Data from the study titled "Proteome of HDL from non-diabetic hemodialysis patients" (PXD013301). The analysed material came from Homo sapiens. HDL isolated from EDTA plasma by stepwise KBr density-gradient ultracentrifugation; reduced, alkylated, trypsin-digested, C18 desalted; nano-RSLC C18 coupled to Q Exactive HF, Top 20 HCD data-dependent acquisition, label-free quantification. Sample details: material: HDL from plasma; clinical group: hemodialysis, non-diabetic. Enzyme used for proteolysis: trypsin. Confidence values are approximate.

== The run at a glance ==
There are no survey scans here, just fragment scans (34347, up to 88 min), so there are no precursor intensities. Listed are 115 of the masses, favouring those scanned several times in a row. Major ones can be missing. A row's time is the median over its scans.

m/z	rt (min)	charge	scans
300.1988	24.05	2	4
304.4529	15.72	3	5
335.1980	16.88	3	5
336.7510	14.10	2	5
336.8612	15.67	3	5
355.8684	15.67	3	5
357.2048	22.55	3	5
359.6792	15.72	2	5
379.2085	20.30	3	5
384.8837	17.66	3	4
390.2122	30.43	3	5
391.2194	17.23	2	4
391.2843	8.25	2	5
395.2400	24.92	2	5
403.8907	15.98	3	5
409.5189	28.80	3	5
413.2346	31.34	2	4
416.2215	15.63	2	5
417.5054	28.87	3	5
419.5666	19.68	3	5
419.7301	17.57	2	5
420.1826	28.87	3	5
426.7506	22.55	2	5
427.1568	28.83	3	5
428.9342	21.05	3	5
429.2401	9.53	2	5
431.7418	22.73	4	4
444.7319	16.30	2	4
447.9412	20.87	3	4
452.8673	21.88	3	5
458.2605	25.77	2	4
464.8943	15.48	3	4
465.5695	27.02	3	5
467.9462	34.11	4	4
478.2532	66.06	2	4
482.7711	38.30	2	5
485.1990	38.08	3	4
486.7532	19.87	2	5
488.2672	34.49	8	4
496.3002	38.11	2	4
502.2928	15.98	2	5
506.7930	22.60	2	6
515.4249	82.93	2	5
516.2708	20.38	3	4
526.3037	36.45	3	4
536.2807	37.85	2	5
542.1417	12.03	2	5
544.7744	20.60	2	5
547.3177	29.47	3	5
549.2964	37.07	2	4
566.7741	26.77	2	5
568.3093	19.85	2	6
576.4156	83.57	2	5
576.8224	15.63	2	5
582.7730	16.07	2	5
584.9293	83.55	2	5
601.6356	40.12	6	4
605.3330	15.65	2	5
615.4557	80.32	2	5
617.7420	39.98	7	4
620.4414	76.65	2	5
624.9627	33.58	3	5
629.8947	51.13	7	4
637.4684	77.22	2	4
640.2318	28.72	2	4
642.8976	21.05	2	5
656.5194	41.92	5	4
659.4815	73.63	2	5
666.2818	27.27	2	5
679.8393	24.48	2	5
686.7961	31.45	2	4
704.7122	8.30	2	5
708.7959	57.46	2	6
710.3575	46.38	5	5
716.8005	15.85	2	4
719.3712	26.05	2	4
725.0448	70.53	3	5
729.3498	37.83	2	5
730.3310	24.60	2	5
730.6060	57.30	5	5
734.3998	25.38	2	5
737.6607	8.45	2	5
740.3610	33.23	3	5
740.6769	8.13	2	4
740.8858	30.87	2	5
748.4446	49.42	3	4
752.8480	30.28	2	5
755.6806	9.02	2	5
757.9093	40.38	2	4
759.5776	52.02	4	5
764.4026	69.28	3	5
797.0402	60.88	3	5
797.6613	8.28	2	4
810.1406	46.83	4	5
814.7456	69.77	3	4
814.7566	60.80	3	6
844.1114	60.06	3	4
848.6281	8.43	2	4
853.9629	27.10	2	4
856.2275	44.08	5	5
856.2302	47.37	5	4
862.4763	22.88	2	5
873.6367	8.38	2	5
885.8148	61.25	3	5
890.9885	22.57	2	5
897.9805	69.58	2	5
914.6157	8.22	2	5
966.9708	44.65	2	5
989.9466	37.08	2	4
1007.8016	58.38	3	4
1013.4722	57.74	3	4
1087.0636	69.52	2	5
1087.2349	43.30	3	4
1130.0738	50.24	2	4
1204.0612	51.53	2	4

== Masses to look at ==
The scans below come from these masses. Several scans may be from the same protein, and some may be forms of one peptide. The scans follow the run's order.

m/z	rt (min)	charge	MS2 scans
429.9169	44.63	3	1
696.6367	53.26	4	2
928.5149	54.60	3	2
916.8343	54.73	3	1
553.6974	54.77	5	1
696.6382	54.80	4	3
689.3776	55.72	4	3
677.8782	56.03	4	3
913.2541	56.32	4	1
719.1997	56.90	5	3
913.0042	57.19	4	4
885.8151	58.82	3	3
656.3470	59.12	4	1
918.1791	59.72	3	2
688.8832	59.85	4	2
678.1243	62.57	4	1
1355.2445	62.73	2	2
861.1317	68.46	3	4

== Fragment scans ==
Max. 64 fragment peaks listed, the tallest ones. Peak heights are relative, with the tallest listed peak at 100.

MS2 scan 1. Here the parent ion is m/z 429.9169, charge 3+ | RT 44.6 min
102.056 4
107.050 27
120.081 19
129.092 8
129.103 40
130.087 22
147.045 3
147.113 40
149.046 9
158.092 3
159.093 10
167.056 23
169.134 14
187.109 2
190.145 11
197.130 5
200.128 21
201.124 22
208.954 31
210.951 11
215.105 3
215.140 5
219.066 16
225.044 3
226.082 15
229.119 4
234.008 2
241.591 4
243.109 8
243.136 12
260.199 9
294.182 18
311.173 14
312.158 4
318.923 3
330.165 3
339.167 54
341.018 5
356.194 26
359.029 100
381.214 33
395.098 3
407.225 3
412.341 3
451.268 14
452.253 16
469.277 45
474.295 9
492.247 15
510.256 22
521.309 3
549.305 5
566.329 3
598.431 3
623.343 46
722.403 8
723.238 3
Annotated peaks: b3-NH3 = 339.167; y5 = 623.343; b4 = 469.277; y1 = 147.113; y1-H2O = 129.103; y3 = 381.214; b3 = 356.194; y1-NH3 = 130.087; y4 = 510.256; imm(F) = 120.081; y2 = 294.182; b4-NH3 = 452.253; y4-H2O = 492.247; b2-NH3 = 226.082; int(PV-CO) = 169.134; b4-H2O = 451.268; int(LE) = 243.136; y6 = 722.403; b2 = 243.109; int(PV) = 197.130; int(LE-CO) = 215.140; b5-NH3 = 549.305; imm(E) = 102.056; int(LES-H2O) = 312.158; b5 = 566.329; int(LES) = 330.165; a1 = 158.092
Proposed sequence: [Carbamidomethyl]-QGLLPVLESFK
Confidence: 0.55

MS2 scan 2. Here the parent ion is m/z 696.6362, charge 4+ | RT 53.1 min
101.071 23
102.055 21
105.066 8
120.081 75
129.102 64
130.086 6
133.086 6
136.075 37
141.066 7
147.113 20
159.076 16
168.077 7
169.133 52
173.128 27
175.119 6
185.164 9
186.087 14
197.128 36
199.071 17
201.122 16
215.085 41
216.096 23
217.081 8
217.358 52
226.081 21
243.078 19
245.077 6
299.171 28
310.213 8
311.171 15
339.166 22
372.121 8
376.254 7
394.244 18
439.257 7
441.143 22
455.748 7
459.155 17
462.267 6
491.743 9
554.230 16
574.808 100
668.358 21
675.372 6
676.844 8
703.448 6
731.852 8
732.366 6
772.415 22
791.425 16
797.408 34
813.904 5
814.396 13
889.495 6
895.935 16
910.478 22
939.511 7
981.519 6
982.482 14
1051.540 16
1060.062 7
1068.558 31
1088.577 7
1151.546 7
Annotated peaks: imm(F) = 120.081; y1-H2O = 129.102; imm(Y) = 136.075; y6 = 797.408; y9 = 1068.558; b3 = 299.171; a1 = 101.071; y7 = 910.478; y5 = 668.358; imm(E) = 102.055; y1 = 147.113; b4-H2O = 394.244; y9-NH3 = 1051.540; y20+++ = 791.425; b2 = 186.087; int(LPV) = 310.213; y18++ = 1088.577; b2-H2O = 168.077; y7++ = 455.748; int(PVLE) = 439.257; y3 = 376.254; y8 = 981.519; b7-H2O = 703.448; y1-NH3 = 130.086
Proposed sequence: QGLLPVLESFK[Carbamidomethyl]VSFLSALEEYTKK
Confidence: 0.20
Runners-up: QGLLPVLE[Carbamidomethyl]SFKVSFLSALEEYTKK (prob. 0.15)

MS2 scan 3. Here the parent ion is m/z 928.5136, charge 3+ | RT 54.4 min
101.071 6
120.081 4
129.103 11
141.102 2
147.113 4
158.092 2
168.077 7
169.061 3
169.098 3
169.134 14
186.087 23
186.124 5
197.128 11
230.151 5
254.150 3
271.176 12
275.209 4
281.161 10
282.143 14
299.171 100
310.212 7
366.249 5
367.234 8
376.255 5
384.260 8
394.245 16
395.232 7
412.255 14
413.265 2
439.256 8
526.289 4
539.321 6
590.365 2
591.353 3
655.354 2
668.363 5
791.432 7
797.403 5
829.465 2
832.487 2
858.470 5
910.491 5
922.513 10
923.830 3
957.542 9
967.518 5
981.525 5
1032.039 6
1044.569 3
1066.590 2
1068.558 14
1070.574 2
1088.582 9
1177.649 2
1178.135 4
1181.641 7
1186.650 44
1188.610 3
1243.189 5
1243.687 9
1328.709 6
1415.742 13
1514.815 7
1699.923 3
Annotated peaks: b3 = 299.171; y20++ = 1186.650; b2 = 186.087; b4-H2O = 394.245; b4 = 412.255; int(PV-CO) = 169.134; y9 = 1068.558; b3-NH3 = 282.143; y12 = 1415.742; a3 = 271.176; y1-H2O = 129.103; int(PV) = 197.128; prec-H2O+++ = 922.513; b3-H2O = 281.161; y21++ isotope = 1243.687; y18++ = 1088.582; a4 = 384.260; int(PVLE) = 439.256; b4-NH3 = 395.232; int(LPV) = 310.212; y13 = 1514.815; y10 = 1181.641; b2-H2O = 168.077; a1 = 101.071; y17++ = 1032.039; y11 = 1328.709; y4 = 539.321; y21++ = 1243.189; y7 = 910.491; y5 = 668.363; y3 = 376.255; y6 = 797.403; y8 = 981.525; y16++ = 967.518; int(TK) = 230.151; y2 = 275.209; y20-NH3++ = 1178.135; imm(F) = 120.081; int(PVLES) = 526.289; y1 = 147.113; b2-NH3 = 169.061; y14 = 1699.923; b6-NH3 = 591.353; a2 = 158.092; b8-H2O = 832.487; b6-H2O = 590.365; b10-H2O = 1066.590
Proposed sequence: QGLLPVLESFK[Carbamidomethyl]VSFLSALEEYTKK
Confidence: 0.90

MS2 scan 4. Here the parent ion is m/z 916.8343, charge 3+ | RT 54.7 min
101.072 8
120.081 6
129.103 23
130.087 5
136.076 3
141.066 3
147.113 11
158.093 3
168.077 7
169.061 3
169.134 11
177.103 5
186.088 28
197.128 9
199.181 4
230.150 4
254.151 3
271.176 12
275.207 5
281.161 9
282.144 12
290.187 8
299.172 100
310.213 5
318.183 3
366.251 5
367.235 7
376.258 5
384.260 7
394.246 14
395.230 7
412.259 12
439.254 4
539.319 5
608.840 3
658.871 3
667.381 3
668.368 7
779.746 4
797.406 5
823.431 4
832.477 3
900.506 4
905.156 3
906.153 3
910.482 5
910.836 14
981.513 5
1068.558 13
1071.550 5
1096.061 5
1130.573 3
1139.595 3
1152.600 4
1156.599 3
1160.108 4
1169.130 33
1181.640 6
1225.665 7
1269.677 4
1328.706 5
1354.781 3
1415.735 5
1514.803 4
Against scan 3, the neutral mass is about 35.04 Da lighter. The peaks in common include that scan's y6, y7, y8, y9, y10, y11, y12 and y13. Moved by the same mass, divided by the ion's charge: scan 3's y20++ to 1169.130, y21++ to 1225.665.
Annotated peaks: b3 = 299.172; y20++ = 1169.130; b2 = 186.088; y1-H2O = 129.103; b4-H2O = 394.246; prec-H2O+++ = 910.836; y9 = 1068.558; b3-NH3 = 282.144; b4 = 412.259; a3 = 271.176; int(PV-CO) = 169.134; y1 = 147.113; int(PV) = 197.128; b3-H2O = 281.161; a1 = 101.072; a4 = 384.260; y5 = 668.368; b4-NH3 = 395.230; y21++ = 1225.665; b2-H2O = 168.077; imm(F) = 120.081; y10 = 1181.640; y8 = 981.513; y2 = 275.207; y3 = 376.258; y1-NH3 = 130.087; y7 = 910.482; y4 = 539.319; y12 = 1415.735; int(LPV) = 310.213; y6 = 797.406; y11 = 1328.706; int(TK) = 230.150; y20-H2O++ = 1160.108; y13 = 1514.803; imm(Y) = 136.076; b2-NH3 = 169.061; b12++ = 667.381; b12-NH3++ = 658.871; b11-H2O++ = 608.840; a2 = 158.093
Proposed sequence: QGLLPVLESFKVSFLSALEEYTKK with a sodium ion in place of a proton (+21.982 Da) (unlocalised)
Confidence: 0.90

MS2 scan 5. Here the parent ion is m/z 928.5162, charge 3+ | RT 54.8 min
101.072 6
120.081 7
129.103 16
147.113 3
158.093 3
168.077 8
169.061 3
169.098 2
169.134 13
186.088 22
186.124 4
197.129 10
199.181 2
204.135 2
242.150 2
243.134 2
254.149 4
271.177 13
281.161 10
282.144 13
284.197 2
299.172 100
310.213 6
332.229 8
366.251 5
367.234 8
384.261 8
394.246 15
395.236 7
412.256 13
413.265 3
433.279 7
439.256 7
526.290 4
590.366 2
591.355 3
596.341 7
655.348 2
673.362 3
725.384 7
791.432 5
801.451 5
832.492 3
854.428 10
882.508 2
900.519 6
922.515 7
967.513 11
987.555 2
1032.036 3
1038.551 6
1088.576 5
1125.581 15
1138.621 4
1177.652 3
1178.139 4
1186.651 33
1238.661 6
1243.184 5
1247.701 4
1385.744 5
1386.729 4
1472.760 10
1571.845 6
Annotated peaks: none
Proposed sequence: not identified

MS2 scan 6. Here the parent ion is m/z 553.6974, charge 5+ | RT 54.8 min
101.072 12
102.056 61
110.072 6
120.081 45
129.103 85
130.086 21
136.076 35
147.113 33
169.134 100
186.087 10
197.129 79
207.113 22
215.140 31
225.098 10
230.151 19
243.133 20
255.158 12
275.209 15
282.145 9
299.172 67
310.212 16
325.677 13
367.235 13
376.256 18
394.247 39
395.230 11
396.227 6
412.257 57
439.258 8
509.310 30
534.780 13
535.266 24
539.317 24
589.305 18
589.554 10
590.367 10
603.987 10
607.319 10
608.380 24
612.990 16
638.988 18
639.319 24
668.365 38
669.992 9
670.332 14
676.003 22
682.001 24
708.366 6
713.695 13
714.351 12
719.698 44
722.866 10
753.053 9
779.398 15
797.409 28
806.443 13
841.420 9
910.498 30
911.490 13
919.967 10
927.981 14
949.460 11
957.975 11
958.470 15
Annotated peaks: none
Proposed sequence: unknown

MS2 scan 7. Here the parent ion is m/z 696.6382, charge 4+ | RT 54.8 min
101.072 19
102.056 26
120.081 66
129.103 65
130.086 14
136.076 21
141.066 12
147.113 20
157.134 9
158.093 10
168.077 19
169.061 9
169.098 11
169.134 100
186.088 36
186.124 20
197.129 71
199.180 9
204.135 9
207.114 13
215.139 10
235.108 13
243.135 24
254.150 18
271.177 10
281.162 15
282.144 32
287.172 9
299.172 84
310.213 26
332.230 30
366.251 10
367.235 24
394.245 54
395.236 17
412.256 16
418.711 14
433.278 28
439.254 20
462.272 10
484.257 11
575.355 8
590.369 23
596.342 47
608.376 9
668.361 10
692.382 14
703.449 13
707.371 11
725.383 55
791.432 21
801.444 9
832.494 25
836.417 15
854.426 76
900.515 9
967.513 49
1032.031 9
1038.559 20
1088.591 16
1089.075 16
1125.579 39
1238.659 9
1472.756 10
Same neutral mass as scan 3, in a different charge state and at about the same time. A modification may sit on another residue here, which would move the fragments between the two sites. Shared peaks include that scan's b2, b3, b4, y1, y17++ and y18++.
Annotated peaks: int(PV-CO) = 169.134; b3 = 299.172; y6 = 854.426; int(PV) = 197.129; imm(F) = 120.081; y1-H2O = 129.103; y5 = 725.383; b4-H2O = 394.245; y7 = 967.513; y4 = 596.342; y9 = 1125.579; b2 = 186.088; b3-NH3 = 282.144; y2 = 332.230; y3 = 433.278; int(LPV) = 310.213; imm(E) = 102.056; b8-H2O = 832.494; int(LE) = 243.135; b6-H2O = 590.369; y20+++ = 791.432; imm(Y) = 136.076; int(PVLE) = 439.254; y1 = 147.113; y8 = 1038.559; b2-H2O = 168.077; a1 = 101.072; b4 = 412.256; y18++ = 1088.591; b3-H2O = 281.162; y6-H2O = 836.417; y6-H2O++ = 418.711; y1-NH3 = 130.086; prec-NH3++++ = 692.382; int(SF-CO) = 207.114; int(SF) = 235.108; b7-H2O = 703.449; y7++ = 484.257; y5-H2O = 707.371; int(SFKV) = 462.272; y12 = 1472.756; a2 = 158.093; int(LE-CO) = 215.139; a3 = 271.177; b2-NH3 = 169.061; int(TK[Carbamidomethyl]) = 287.172; y10 = 1238.659; y17++ = 1032.031; b6 = 608.376
Proposed sequence: QGLLPVLESFKVSFLSALEEYTK[Carbamidomethyl]K
Confidence: 0.75

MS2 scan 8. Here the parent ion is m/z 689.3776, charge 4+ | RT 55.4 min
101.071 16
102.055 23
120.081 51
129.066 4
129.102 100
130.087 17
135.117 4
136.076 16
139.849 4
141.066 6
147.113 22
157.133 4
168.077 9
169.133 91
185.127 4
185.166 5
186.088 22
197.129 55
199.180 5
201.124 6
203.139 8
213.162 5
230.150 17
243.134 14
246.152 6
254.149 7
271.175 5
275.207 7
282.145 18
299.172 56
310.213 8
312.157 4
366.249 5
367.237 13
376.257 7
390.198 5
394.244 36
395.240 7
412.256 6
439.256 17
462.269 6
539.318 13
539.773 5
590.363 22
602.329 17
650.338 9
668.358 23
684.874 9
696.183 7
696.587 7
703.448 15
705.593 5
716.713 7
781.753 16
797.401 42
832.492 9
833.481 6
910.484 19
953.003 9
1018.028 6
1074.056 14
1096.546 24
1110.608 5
Against scan 3, this peptide measures about 29.04 Da lighter. Recurring here: scan 3's b4, y1, y2, y3, y4, y5, y6 and y7. Moved by the same mass, divided by the ion's charge: scan 3's y16++ to 953.003, y18++ to 1074.056.
Annotated peaks: y1-H2O = 129.102; int(PV-CO) = 169.133; b3 = 299.172; int(PV) = 197.129; imm(F) = 120.081; y6 = 797.401; b4-H2O = 394.244; y9 = 1096.546; y5 = 668.358; imm(E) = 102.055; b6-H2O = 590.363; b2 = 186.088; y1 = 147.113; y7 = 910.484; b3-NH3 = 282.145; int(PVLE) = 439.256; int(TK) = 230.150; y1-NH3 = 130.087; imm(Y) = 136.076; a1 = 101.071; y20+++ = 781.753; b7-H2O = 703.448; int(LE) = 243.134; y18++ = 1074.056; y4 = 539.318; b2-H2O = 168.077; b8-H2O = 832.492; prec-H2O++++ = 684.874; y5-H2O = 650.338; y16++ = 953.003; int(LPV) = 310.213; y2 = 275.207; y3 = 376.257; b4 = 412.256; b8-NH3 = 833.481; int(SFKV) = 462.269; y9-H2O++ = 539.773; y6-H2O++ = 390.198; int(VL) = 213.162; a3 = 271.175; int(VL-CO) = 185.166; int(AL-CO) = 157.133; int(AL) = 185.127
Proposed sequence: QGLLPVLESFKVSFLS[Formyl]ALEEYTKK
Confidence: 0.80

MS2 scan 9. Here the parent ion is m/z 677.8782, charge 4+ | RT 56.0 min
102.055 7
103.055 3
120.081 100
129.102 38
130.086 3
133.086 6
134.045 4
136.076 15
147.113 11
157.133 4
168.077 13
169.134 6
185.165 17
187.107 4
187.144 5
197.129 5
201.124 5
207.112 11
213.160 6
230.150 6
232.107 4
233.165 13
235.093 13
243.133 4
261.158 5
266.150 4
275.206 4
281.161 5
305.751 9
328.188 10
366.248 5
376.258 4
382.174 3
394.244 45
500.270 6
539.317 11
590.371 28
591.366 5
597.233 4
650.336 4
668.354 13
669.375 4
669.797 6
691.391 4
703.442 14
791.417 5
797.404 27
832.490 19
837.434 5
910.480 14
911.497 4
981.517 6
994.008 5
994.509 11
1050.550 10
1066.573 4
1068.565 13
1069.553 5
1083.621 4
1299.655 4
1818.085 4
Annotated peaks: imm(F) = 120.081; b4-H2O = 394.244; y1-H2O = 129.102; b6-H2O = 590.371; y6 = 797.404; b8 = 832.490; int(VL-CO) = 185.165; imm(Y) = 136.076; b7-H2O = 703.442; y7 = 910.480; y9 = 1068.565; y5 = 668.354; b2-H2O = 168.077; y1 = 147.113; y17++ = 994.509; y4 = 539.317; y9-H2O = 1050.550; imm(E) = 102.055; int(VL) = 213.160; int(PV-CO) = 169.134; y8 = 981.517; int(TK) = 230.150; int(LS) = 201.124; b3-H2O = 281.161; int(PV) = 197.129; y4-H2O++ = 261.158; int(VS) = 187.107; b10 = 1066.573; int(LE) = 243.133; y2 = 275.206; y3 = 376.258; y1-NH3 = 130.086
Proposed sequence: QGLLPVLE[Dehydrated]SFKVSFLSALEEYTKK
Confidence: 0.30
Runners-up: QGLLPVLES[Dehydrated]FKVSFLSALEEYTKK (prob. 0.25); QGLLPVLESFKVS[Dehydrated]FLSALEEYTKK (prob. 0.25); QGLLPVLESFKVSFLS[Dehydrated]ALEEYTKK (prob. 0.05)

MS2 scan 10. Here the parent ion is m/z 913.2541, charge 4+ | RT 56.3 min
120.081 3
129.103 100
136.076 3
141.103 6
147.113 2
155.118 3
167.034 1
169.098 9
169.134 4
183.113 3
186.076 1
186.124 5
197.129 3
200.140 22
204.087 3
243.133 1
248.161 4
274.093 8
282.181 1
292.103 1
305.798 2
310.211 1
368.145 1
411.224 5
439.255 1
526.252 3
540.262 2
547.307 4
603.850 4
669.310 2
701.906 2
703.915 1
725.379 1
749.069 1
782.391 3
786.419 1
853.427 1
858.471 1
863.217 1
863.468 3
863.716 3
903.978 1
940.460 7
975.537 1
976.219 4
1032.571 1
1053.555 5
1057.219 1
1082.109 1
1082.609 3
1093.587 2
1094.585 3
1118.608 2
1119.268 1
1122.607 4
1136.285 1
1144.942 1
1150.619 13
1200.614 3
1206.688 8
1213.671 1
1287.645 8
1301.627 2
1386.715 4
Annotated peaks: none
Proposed sequence: no peptide assigned

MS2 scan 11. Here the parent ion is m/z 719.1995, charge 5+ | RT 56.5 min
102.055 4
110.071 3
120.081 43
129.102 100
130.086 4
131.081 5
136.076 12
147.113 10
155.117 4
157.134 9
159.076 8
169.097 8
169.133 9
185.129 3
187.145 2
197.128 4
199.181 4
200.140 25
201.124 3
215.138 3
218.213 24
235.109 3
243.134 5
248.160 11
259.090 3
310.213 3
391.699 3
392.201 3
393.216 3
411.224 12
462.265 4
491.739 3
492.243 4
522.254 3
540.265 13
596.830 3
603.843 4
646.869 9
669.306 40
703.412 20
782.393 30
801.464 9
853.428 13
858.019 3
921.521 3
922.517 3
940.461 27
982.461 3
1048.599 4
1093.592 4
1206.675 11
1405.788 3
Annotated peaks: y1-H2O = 129.102; imm(F) = 120.081; y5 = 669.306; y6 = 782.393; y8 = 940.461; b2 = 200.140; b13++ = 703.412; y7 = 853.428; y4 = 540.265; y3 = 411.224; imm(Y) = 136.076; y2 = 248.160; y1 = 147.113; b15++ = 801.464; b12++ = 646.869; int(PV-CO) = 169.133; int(AL-CO) = 157.134; int(PA) = 169.097; int(SA) = 159.076; int(SA-CO) = 131.081; int(LE) = 243.134; y1-NH3 = 130.086; int(PV) = 197.128; imm(E) = 102.055; int(ESFK) = 492.243; int(AL) = 185.129; b26++ = 1405.788; y6++ isotope = 392.201; y6++ = 391.699; y4-H2O = 522.254; int(SF) = 235.109; int(EE) = 259.090; b16++ = 858.019; int(LE-CO) = 215.138; int(LS) = 201.124; y3-H2O = 393.216; int(LPV) = 310.213
Proposed sequence: AKPALEDLRQGLLPVLESFKVSFLSALEEYTK
Confidence: 0.90

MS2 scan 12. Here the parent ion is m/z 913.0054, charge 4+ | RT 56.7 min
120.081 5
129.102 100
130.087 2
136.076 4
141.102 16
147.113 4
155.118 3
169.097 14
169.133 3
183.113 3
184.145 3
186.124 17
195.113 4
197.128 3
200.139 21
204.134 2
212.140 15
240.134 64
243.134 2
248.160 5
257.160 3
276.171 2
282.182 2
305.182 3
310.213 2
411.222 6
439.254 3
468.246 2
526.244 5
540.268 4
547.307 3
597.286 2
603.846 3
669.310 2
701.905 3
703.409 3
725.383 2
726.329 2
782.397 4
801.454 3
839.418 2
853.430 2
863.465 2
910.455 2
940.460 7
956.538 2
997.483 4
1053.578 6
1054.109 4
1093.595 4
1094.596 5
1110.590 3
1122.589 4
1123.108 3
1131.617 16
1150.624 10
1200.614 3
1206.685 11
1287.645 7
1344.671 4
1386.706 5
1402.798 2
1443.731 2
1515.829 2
Annotated peaks: none
Proposed sequence: not identified

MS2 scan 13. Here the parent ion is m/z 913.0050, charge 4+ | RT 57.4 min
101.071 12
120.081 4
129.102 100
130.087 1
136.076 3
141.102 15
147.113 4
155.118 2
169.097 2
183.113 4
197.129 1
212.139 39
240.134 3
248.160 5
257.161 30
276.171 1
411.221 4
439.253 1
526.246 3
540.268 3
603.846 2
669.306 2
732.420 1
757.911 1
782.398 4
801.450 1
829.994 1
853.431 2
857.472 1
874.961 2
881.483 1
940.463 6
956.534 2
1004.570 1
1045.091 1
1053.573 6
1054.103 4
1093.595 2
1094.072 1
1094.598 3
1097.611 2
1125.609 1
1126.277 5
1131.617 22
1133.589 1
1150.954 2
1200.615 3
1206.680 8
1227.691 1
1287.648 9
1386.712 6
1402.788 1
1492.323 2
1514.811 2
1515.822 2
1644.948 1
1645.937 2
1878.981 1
Relative to scan 11, this peptide measures about 57.03 Da heavier. Recurring here: that scan's y1, y2, y3, y4, y5, y7 and y8. Moved by the same mass, divided by the ion's charge: that scan's b15++ to 829.994.
Annotated peaks: y1-H2O = 129.102; b2 = 257.161; y30+++ = 1131.617; a1 = 101.071; y11 = 1287.648; y12 = 1386.712; y8 = 940.463; y2 = 248.160; y3 = 411.221; b7 = 782.398; b2-H2O++ = 120.081; y1 = 147.113; y4 = 540.268; imm(Y) = 136.076; y10 = 1200.615; b2-NH3 = 240.134; y7 = 853.431; b26+++ = 956.534; y5 = 669.306; y13 isotope = 1515.822; b3-NH3++ = 169.097; y15++ = 874.961; y13 = 1514.811; y13++ = 757.911; int(PVLE) = 439.253; y19++ = 1094.072; y1-NH3 = 130.087; b15++ = 829.994
Proposed sequence: [Carbamidomethyl]-AKPALEDLRQGLLPVLESFKVSFLSALEEYTK
Confidence: 0.50
Runners-up: AK[Carbamidomethyl]PALEDLRQGLLPVLESFKVSFLSALEEYTK (prob. 0.20)

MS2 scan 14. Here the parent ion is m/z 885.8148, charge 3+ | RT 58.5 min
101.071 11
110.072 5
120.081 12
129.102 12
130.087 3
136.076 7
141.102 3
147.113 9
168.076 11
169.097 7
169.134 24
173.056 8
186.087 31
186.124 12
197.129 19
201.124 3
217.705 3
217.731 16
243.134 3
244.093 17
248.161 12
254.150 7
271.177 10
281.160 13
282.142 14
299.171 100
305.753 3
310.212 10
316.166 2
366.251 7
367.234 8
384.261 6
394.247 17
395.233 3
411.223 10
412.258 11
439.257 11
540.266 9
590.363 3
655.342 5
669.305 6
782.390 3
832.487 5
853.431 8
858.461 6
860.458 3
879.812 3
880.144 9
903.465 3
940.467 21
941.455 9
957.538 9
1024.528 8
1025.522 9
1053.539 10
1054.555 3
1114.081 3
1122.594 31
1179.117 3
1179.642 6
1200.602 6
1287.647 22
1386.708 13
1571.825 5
Compared with scan 3, this peptide measures about 128.10 Da lighter. The peaks in common include scan 3's b2, b3, b4 and y1. Shifted by that mass: scan 3's y3 to 248.161 (y2 here), y4 to 411.223 (y3 here), y5 to 540.266 (y4 here), y6 to 669.305 (y5 here), y7 to 782.390 (y6 here).
Annotated peaks: b3 = 299.171; y19++ = 1122.594; b2 = 186.087; int(PV-CO) = 169.134; y11 = 1287.647; y8 = 940.467; int(PV) = 197.129; b4-H2O = 394.247; b3-NH3 = 282.142; b3-H2O = 281.160; y12 = 1386.708; y1-H2O = 129.102; y2 = 248.161; imm(F) = 120.081; b4 = 412.258; b2-H2O = 168.076; a1 = 101.071; int(PVLE) = 439.257; a3 = 271.177; y3 = 411.223; int(LPV) = 310.212; y9 = 1053.539; prec-NH3+++ = 880.144; y1 = 147.113; y4 = 540.266; y17++ = 1024.528; y7 = 853.431; imm(Y) = 136.076; y5 = 669.305; a4 = 384.261; y10 = 1200.602; b8-H2O = 832.487; y13 = 1571.825; y15++ = 903.465; y6 = 782.390; b6-H2O = 590.363; y20++ = 1179.117; y19-NH3++ = 1114.081; b4-NH3 = 395.233; int(LE) = 243.134; prec-H2O+++ = 879.812; y1-NH3 = 130.087; int(LS) = 201.124
Proposed sequence: QGLLPVLESFK[Carbamidomethyl]VSFLSALEEYTK
Confidence: 0.90

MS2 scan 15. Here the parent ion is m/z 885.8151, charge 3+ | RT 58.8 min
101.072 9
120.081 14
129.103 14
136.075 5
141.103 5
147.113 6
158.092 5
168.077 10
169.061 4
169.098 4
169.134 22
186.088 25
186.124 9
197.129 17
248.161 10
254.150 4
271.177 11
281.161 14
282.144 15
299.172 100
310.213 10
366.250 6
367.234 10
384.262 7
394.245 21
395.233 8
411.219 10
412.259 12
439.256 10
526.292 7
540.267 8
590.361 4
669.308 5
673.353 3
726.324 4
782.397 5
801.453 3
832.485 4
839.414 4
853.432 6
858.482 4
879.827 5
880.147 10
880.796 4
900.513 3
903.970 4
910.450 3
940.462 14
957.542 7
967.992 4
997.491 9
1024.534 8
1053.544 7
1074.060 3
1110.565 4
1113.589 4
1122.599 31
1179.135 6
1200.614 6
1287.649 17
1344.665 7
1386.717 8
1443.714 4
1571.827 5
Annotated peaks: none
Proposed sequence: unassigned

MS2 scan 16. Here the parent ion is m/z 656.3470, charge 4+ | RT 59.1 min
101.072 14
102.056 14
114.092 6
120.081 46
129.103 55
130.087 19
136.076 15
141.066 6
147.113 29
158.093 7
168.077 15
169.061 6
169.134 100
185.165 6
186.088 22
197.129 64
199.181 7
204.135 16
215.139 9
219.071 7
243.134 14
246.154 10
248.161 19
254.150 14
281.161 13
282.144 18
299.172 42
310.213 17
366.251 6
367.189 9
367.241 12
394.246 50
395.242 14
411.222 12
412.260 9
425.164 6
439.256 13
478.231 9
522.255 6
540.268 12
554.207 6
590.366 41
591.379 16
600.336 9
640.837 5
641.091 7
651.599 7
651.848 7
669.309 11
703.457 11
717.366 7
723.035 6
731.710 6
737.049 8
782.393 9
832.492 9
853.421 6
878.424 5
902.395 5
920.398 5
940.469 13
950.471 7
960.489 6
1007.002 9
Compared with scan 14, the neutral mass is about 33.06 Da lighter. The peaks in common include that scan's y1, y2, y3, y4, y5, y6, y7 and y8.
Annotated peaks: int(PV-CO) = 169.134; int(PV) = 197.129; y1-H2O = 129.103; b4-H2O = 394.246; imm(F) = 120.081; b3 = 299.172; b6-H2O = 590.366; y1 = 147.113; b2 = 186.088; y2 = 248.161; y1-NH3 = 130.087; b3-NH3 = 282.144; int(LPV) = 310.213; b2-H2O = 168.077; imm(Y) = 136.076; int(LE) = 243.134; imm(E) = 102.056; a1 = 101.072; y8 = 940.469; b3-H2O = 281.161; y3 = 411.222; y4 = 540.268; b7-H2O = 703.457; y5 = 669.309; y6 = 782.393; int(LE-CO) = 215.139; b4 = 412.260; a2 = 158.093; prec-H2O++++ = 651.848; b2-NH3 = 169.061; y4-H2O = 522.255; y7 = 853.421
Proposed sequence: QGLLPVLESFKVSFLSALEEYTK + an aluminium ion in place of three protons (+23.958 Da) (site open)
Confidence: 0.90

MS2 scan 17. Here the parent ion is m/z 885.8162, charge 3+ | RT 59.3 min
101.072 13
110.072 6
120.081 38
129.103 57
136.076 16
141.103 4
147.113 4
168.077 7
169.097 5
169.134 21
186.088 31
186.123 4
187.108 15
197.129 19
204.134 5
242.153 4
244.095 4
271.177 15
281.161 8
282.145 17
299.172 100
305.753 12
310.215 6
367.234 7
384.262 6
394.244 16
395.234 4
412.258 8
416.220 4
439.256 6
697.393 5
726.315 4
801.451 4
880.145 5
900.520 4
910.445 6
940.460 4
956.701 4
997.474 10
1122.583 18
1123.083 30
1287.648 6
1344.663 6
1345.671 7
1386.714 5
Annotated peaks: b3 = 299.172; y1-H2O = 129.103; imm(F) = 120.081; b2 = 186.088; y19++ isotope = 1123.083; int(PV-CO) = 169.134; int(PV) = 197.129; y19++ = 1122.583; b3-NH3 = 282.145; b4-H2O = 394.244; imm(Y) = 136.076; a3 = 271.177; int(VS) = 187.108; a1 = 101.072; b3-H2O = 281.161; b4 = 412.258; b2-H2O = 168.077; a4 = 384.262; y11 = 1287.648; int(PVLE) = 439.256; int(LPV) = 310.215; int(VS-H2O) = 169.097; y12 = 1386.714; prec-NH3+++ = 880.145; b4-NH3 = 395.234; y1 = 147.113; y8 = 940.460
Proposed sequence: QGLLPVLESFK[Carbamidomethyl]VSFLSALEEYTK
Confidence: 0.15
Runners-up: QGLLPVLE[Carbamidomethyl]SFKVSFLSALEEYTK (prob. 0.15)

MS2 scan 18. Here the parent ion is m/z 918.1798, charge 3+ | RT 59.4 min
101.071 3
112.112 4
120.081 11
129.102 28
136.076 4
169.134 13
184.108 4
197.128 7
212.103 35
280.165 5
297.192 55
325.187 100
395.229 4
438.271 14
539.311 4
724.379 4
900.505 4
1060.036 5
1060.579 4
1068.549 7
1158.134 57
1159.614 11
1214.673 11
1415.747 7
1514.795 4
Annotated peaks: b3 = 325.187; y20++ = 1158.134; a3 = 297.192; b2 = 212.103; y1-H2O = 129.102; b4 = 438.271; int(PV-CO) = 169.134; imm(F) = 120.081; y21++ = 1214.673; int(PV) = 197.128; y9 = 1068.549; y12 = 1415.747; imm(Y) = 136.076; a2 = 184.108; y13 = 1514.795; y4 = 539.311; imm(Q) = 101.071
Proposed sequence: [Delta:H(2)C(2)]-QGLLPVLESFKVSFLSALEEYTKK
Confidence: 0.40

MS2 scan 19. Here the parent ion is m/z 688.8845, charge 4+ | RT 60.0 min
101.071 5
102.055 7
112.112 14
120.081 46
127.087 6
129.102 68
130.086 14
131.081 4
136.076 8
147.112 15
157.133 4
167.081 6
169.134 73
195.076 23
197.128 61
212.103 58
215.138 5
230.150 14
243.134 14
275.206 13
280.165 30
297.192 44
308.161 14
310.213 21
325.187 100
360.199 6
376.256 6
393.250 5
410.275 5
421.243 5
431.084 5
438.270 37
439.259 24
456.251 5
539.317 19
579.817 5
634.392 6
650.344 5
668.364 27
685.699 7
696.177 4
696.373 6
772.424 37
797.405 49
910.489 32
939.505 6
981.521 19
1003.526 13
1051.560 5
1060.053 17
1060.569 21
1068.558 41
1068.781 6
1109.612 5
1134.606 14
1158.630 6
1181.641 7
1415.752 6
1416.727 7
Relative to scan 3, the neutral mass is about 31.01 Da lighter. Shared peaks include that scan's y4, y5, y6, y7, y8, y9, y10 and y12.
Annotated peaks: b3 = 325.187; int(PV-CO) = 169.134; y1-H2O = 129.102; int(PV) = 197.128; b2 = 212.103; y6 = 797.405; imm(F) = 120.081; a3 = 297.192; y9 = 1068.558; y20+++ = 772.424; b4 = 438.270; y7 = 910.489; y5 = 668.364; b2-NH3 = 195.076; int(LPV) = 310.213; y4 = 539.317; y8 = 981.521; y1 = 147.112; y1-NH3 = 130.086; int(TK) = 230.150; b3-NH3 = 308.161; int(LE) = 243.134; y17++ = 1003.526; y2 = 275.206; imm(Y) = 136.076; imm(E) = 102.055; y10 = 1181.641; b6 = 634.392; a1 = 127.087; y3 = 376.256; y12 = 1415.752; y5-H2O = 650.344; b4-NH3 = 421.243; a4 = 410.275; imm(Q) = 101.071; int(LE-CO) = 215.138; y19++ = 1109.612; y18-NH3++ = 1051.560
Proposed sequence: [Delta:H(2)C(2)]-QGLLPVLESFKVSFLSALEEYTKK
Confidence: 0.85

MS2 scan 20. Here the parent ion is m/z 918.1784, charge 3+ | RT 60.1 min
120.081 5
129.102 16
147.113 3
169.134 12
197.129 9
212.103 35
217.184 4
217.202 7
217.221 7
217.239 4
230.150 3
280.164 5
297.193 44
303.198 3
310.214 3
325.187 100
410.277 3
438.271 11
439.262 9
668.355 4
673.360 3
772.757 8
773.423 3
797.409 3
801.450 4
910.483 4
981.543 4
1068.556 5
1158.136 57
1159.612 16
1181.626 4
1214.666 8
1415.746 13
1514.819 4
The same neutral mass as scan 19, at another charge and at about the same time. The peaks in common include that scan's y1, y5, y6, y7, y8, y9, y10 and y12.
Annotated peaks: b3 = 325.187; y20++ = 1158.136; a3 = 297.193; b2 = 212.103; y1-H2O = 129.102; y12 = 1415.746; int(PV-CO) = 169.134; b4 = 438.271; int(PV) = 197.129; y21++ = 1214.666; y9 = 1068.556; imm(F) = 120.081; y13 = 1514.819; y5 = 668.355; y10 = 1181.626; y7 = 910.483; y8 = 981.543; int(TK) = 230.150; int(LPV) = 310.214; a4 = 410.277; y1 = 147.113; y6 = 797.409; int(PVLESF) = 673.360
Proposed sequence: [Delta:H(2)C(2)]-QGLLPVLESFKVSFLSALEEYTKK
Confidence: 0.90

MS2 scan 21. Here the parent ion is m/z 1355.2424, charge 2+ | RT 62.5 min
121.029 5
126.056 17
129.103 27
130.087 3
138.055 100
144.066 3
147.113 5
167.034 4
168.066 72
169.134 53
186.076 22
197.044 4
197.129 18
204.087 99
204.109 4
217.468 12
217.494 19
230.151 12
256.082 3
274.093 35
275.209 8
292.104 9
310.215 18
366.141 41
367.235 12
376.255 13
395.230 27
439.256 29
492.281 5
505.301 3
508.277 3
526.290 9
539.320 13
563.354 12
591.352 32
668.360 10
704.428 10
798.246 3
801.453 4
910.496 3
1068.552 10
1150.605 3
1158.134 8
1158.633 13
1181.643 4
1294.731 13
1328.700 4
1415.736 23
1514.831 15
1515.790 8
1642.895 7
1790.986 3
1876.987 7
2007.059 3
Against scan 3, the neutral mass is about 74.05 Da lighter. The peaks in common include that scan's y4, y5, y7, y9, y10, y11, y12 and y13.
Annotated peaks: b6 = 591.352; int(PVLE) = 439.256; b4 = 395.230; y1-H2O = 129.103; y12 = 1415.736; int(LPV) = 310.215; y13 = 1514.831; y3 = 376.255; b21-H2O++ = 1158.633; b12 = 1294.731; y4 = 539.320; a6 = 563.354; a4 = 367.235; y9 = 1068.552; b7 = 704.428; y5 = 668.360; int(PVLES) = 526.290; y20++ = 1158.134; y2 = 275.209; y16 = 1876.987; y14 = 1642.895; b5 = 492.281; y1 = 147.113; y11 = 1328.700; y10 = 1181.643; y7 = 910.496; y1-NH3 = 130.087
Proposed sequence: [Gln->pyro-Glu]-QGLLPVLESFKVSFLSALEEYTKK
Confidence: 0.99

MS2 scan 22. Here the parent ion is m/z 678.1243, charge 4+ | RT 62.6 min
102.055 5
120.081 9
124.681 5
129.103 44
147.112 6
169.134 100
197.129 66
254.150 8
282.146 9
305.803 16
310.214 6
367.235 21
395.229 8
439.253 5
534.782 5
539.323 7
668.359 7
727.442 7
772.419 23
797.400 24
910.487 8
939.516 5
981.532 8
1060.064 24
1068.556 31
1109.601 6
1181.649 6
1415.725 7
The same neutral mass as scan 21, at another charge and at about the same time. The peaks in common include scan 21's b4, y1, y4, y5, y7, y9, y10 and y12.
Annotated peaks: int(PV-CO) = 169.134; int(PV) = 197.129; y1-H2O = 129.103; y9 = 1068.556; y6 = 797.400; y18++ = 1060.064; y20+++ = 772.419; a4 = 367.235; imm(F) = 120.081; b3 = 282.146; a3 = 254.150; y7 = 910.487; b4 = 395.229; y8 = 981.532; y12 = 1415.725; y5 = 668.359; y4 = 539.323; y10 = 1181.649; y1 = 147.112; y19++ = 1109.601; int(LPV) = 310.214; y9++ = 534.782; int(PVLE) = 439.253; imm(E) = 102.055
Proposed sequence: [Gln->pyro-Glu]-QGLLPVLESFKVSFLSALEEYTKK
Confidence: 0.98

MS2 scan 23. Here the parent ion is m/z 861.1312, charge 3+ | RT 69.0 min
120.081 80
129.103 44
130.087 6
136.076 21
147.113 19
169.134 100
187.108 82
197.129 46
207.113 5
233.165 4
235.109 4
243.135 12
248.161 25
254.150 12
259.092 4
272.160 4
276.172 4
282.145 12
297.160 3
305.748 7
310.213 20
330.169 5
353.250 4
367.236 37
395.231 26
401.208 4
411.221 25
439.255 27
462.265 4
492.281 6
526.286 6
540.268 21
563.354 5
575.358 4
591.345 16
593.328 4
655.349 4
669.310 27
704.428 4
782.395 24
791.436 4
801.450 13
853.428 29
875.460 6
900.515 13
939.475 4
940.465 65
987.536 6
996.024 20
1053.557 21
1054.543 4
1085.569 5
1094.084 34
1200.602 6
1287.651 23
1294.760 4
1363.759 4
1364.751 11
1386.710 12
Against scan 14, the neutral mass is about 74.05 Da lighter. Shared peaks include scan 14's y5, y6, y7, y8, y9, y10, y11 and y12.
Annotated peaks: int(PV-CO) = 169.134; int(VS) = 187.108; imm(F) = 120.081; y8 = 940.465; int(PV) = 197.129; y1-H2O = 129.103; a4 = 367.236; y19++ = 1094.084; y7 = 853.428; y5 = 669.310; int(PVLE) = 439.255; b4 = 395.231; y3 = 411.221; y2 = 248.161; y6 = 782.395; y11 = 1287.651; imm(Y) = 136.076; y4 = 540.268; y9 = 1053.557; int(LPV) = 310.213; y17++ = 996.024; y1 = 147.113; b6 = 591.345; b17++ = 900.515; a3 = 254.150; b3 = 282.145; int(LE) = 243.135; y12 = 1386.710; b13-NH3 = 1364.751; y10 = 1200.602; b5 = 492.281; int(PVLES) = 526.286; y1-NH3 = 130.087; int(SF-CO) = 207.113; int(LES) = 330.169; y19-NH3++ = 1085.569; a6 = 563.354; b12 = 1294.760; int(EE) = 259.092; b13-H2O = 1363.759; b7 = 704.428; y16++ = 939.475; int(FK) = 276.172; int(LSA) = 272.160; int(SF) = 235.109
Proposed sequence: [Gln->pyro-Glu]-QGLLPVLESFKVSFLSALEEYTK
Confidence: 0.99

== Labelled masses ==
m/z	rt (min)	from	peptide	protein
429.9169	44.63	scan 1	[Carbamidomethyl]-QGLLPVLESFK (uncertain)	APOA1, if the peptide is right
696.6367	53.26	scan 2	QGLLPVLESFK[Carbamidomethyl]VSFLSALEEYTKK (only a guess)	APOA1, if the peptide is right
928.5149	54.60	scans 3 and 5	QGLLPVLESFK[Carbamidomethyl]VSFLSALEEYTKK	APOA1
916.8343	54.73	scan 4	QGLLPVLESFKVSFLSALEEYTKK + a sodium ion in place of a proton (+21.982 Da) (site open)	APOA1
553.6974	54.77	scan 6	not assigned	-
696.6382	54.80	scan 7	QGLLPVLESFKVSFLSALEEYTK[Carbamidomethyl]K (uncertain)	APOA1, if the peptide is right
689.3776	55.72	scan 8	QGLLPVLESFKVSFLS[Formyl]ALEEYTKK (uncertain)	APOA1, if the peptide is right
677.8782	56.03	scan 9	QGLLPVLE[Dehydrated]SFKVSFLSALEEYTKK (site uncertain)	APOA1
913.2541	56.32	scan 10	not assigned	-
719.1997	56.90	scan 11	AKPALEDLRQGLLPVLESFKVSFLSALEEYTK	APOA1
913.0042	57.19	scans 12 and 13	[Carbamidomethyl]-AKPALEDLRQGLLPVLESFKVSFLSALEEYTK (uncertain)	APOA1, if the peptide is right
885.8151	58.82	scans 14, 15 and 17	QGLLPVLESFK[Carbamidomethyl]VSFLSALEEYTK	APOA1
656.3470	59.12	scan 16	QGLLPVLESFKVSFLSALEEYTK plus an aluminium ion in place of three protons (+23.958 Da), site not determined	APOA1
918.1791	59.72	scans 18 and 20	[Delta:H(2)C(2)]-QGLLPVLESFKVSFLSALEEYTKK	APOA1
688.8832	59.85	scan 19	[Delta:H(2)C(2)]-QGLLPVLESFKVSFLSALEEYTKK	APOA1
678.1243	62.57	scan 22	[Gln->pyro-Glu]-QGLLPVLESFKVSFLSALEEYTKK	APOA1
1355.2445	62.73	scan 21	[Gln->pyro-Glu]-QGLLPVLESFKVSFLSALEEYTKK	APOA1
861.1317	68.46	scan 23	[Gln->pyro-Glu]-QGLLPVLESFKVSFLSALEEYTK	APOA1

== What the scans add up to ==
- Scans 3, 4, 9, 11, 14, 16, 19, 20, 21, 22 and 23: 3 peptides of Apolipoprotein A-I (APOA1, P02647). These scans cover residues 231-263 of its 267 residues. Scans 1, 2, 7, 8, 13, 17 and 18 may belong here too.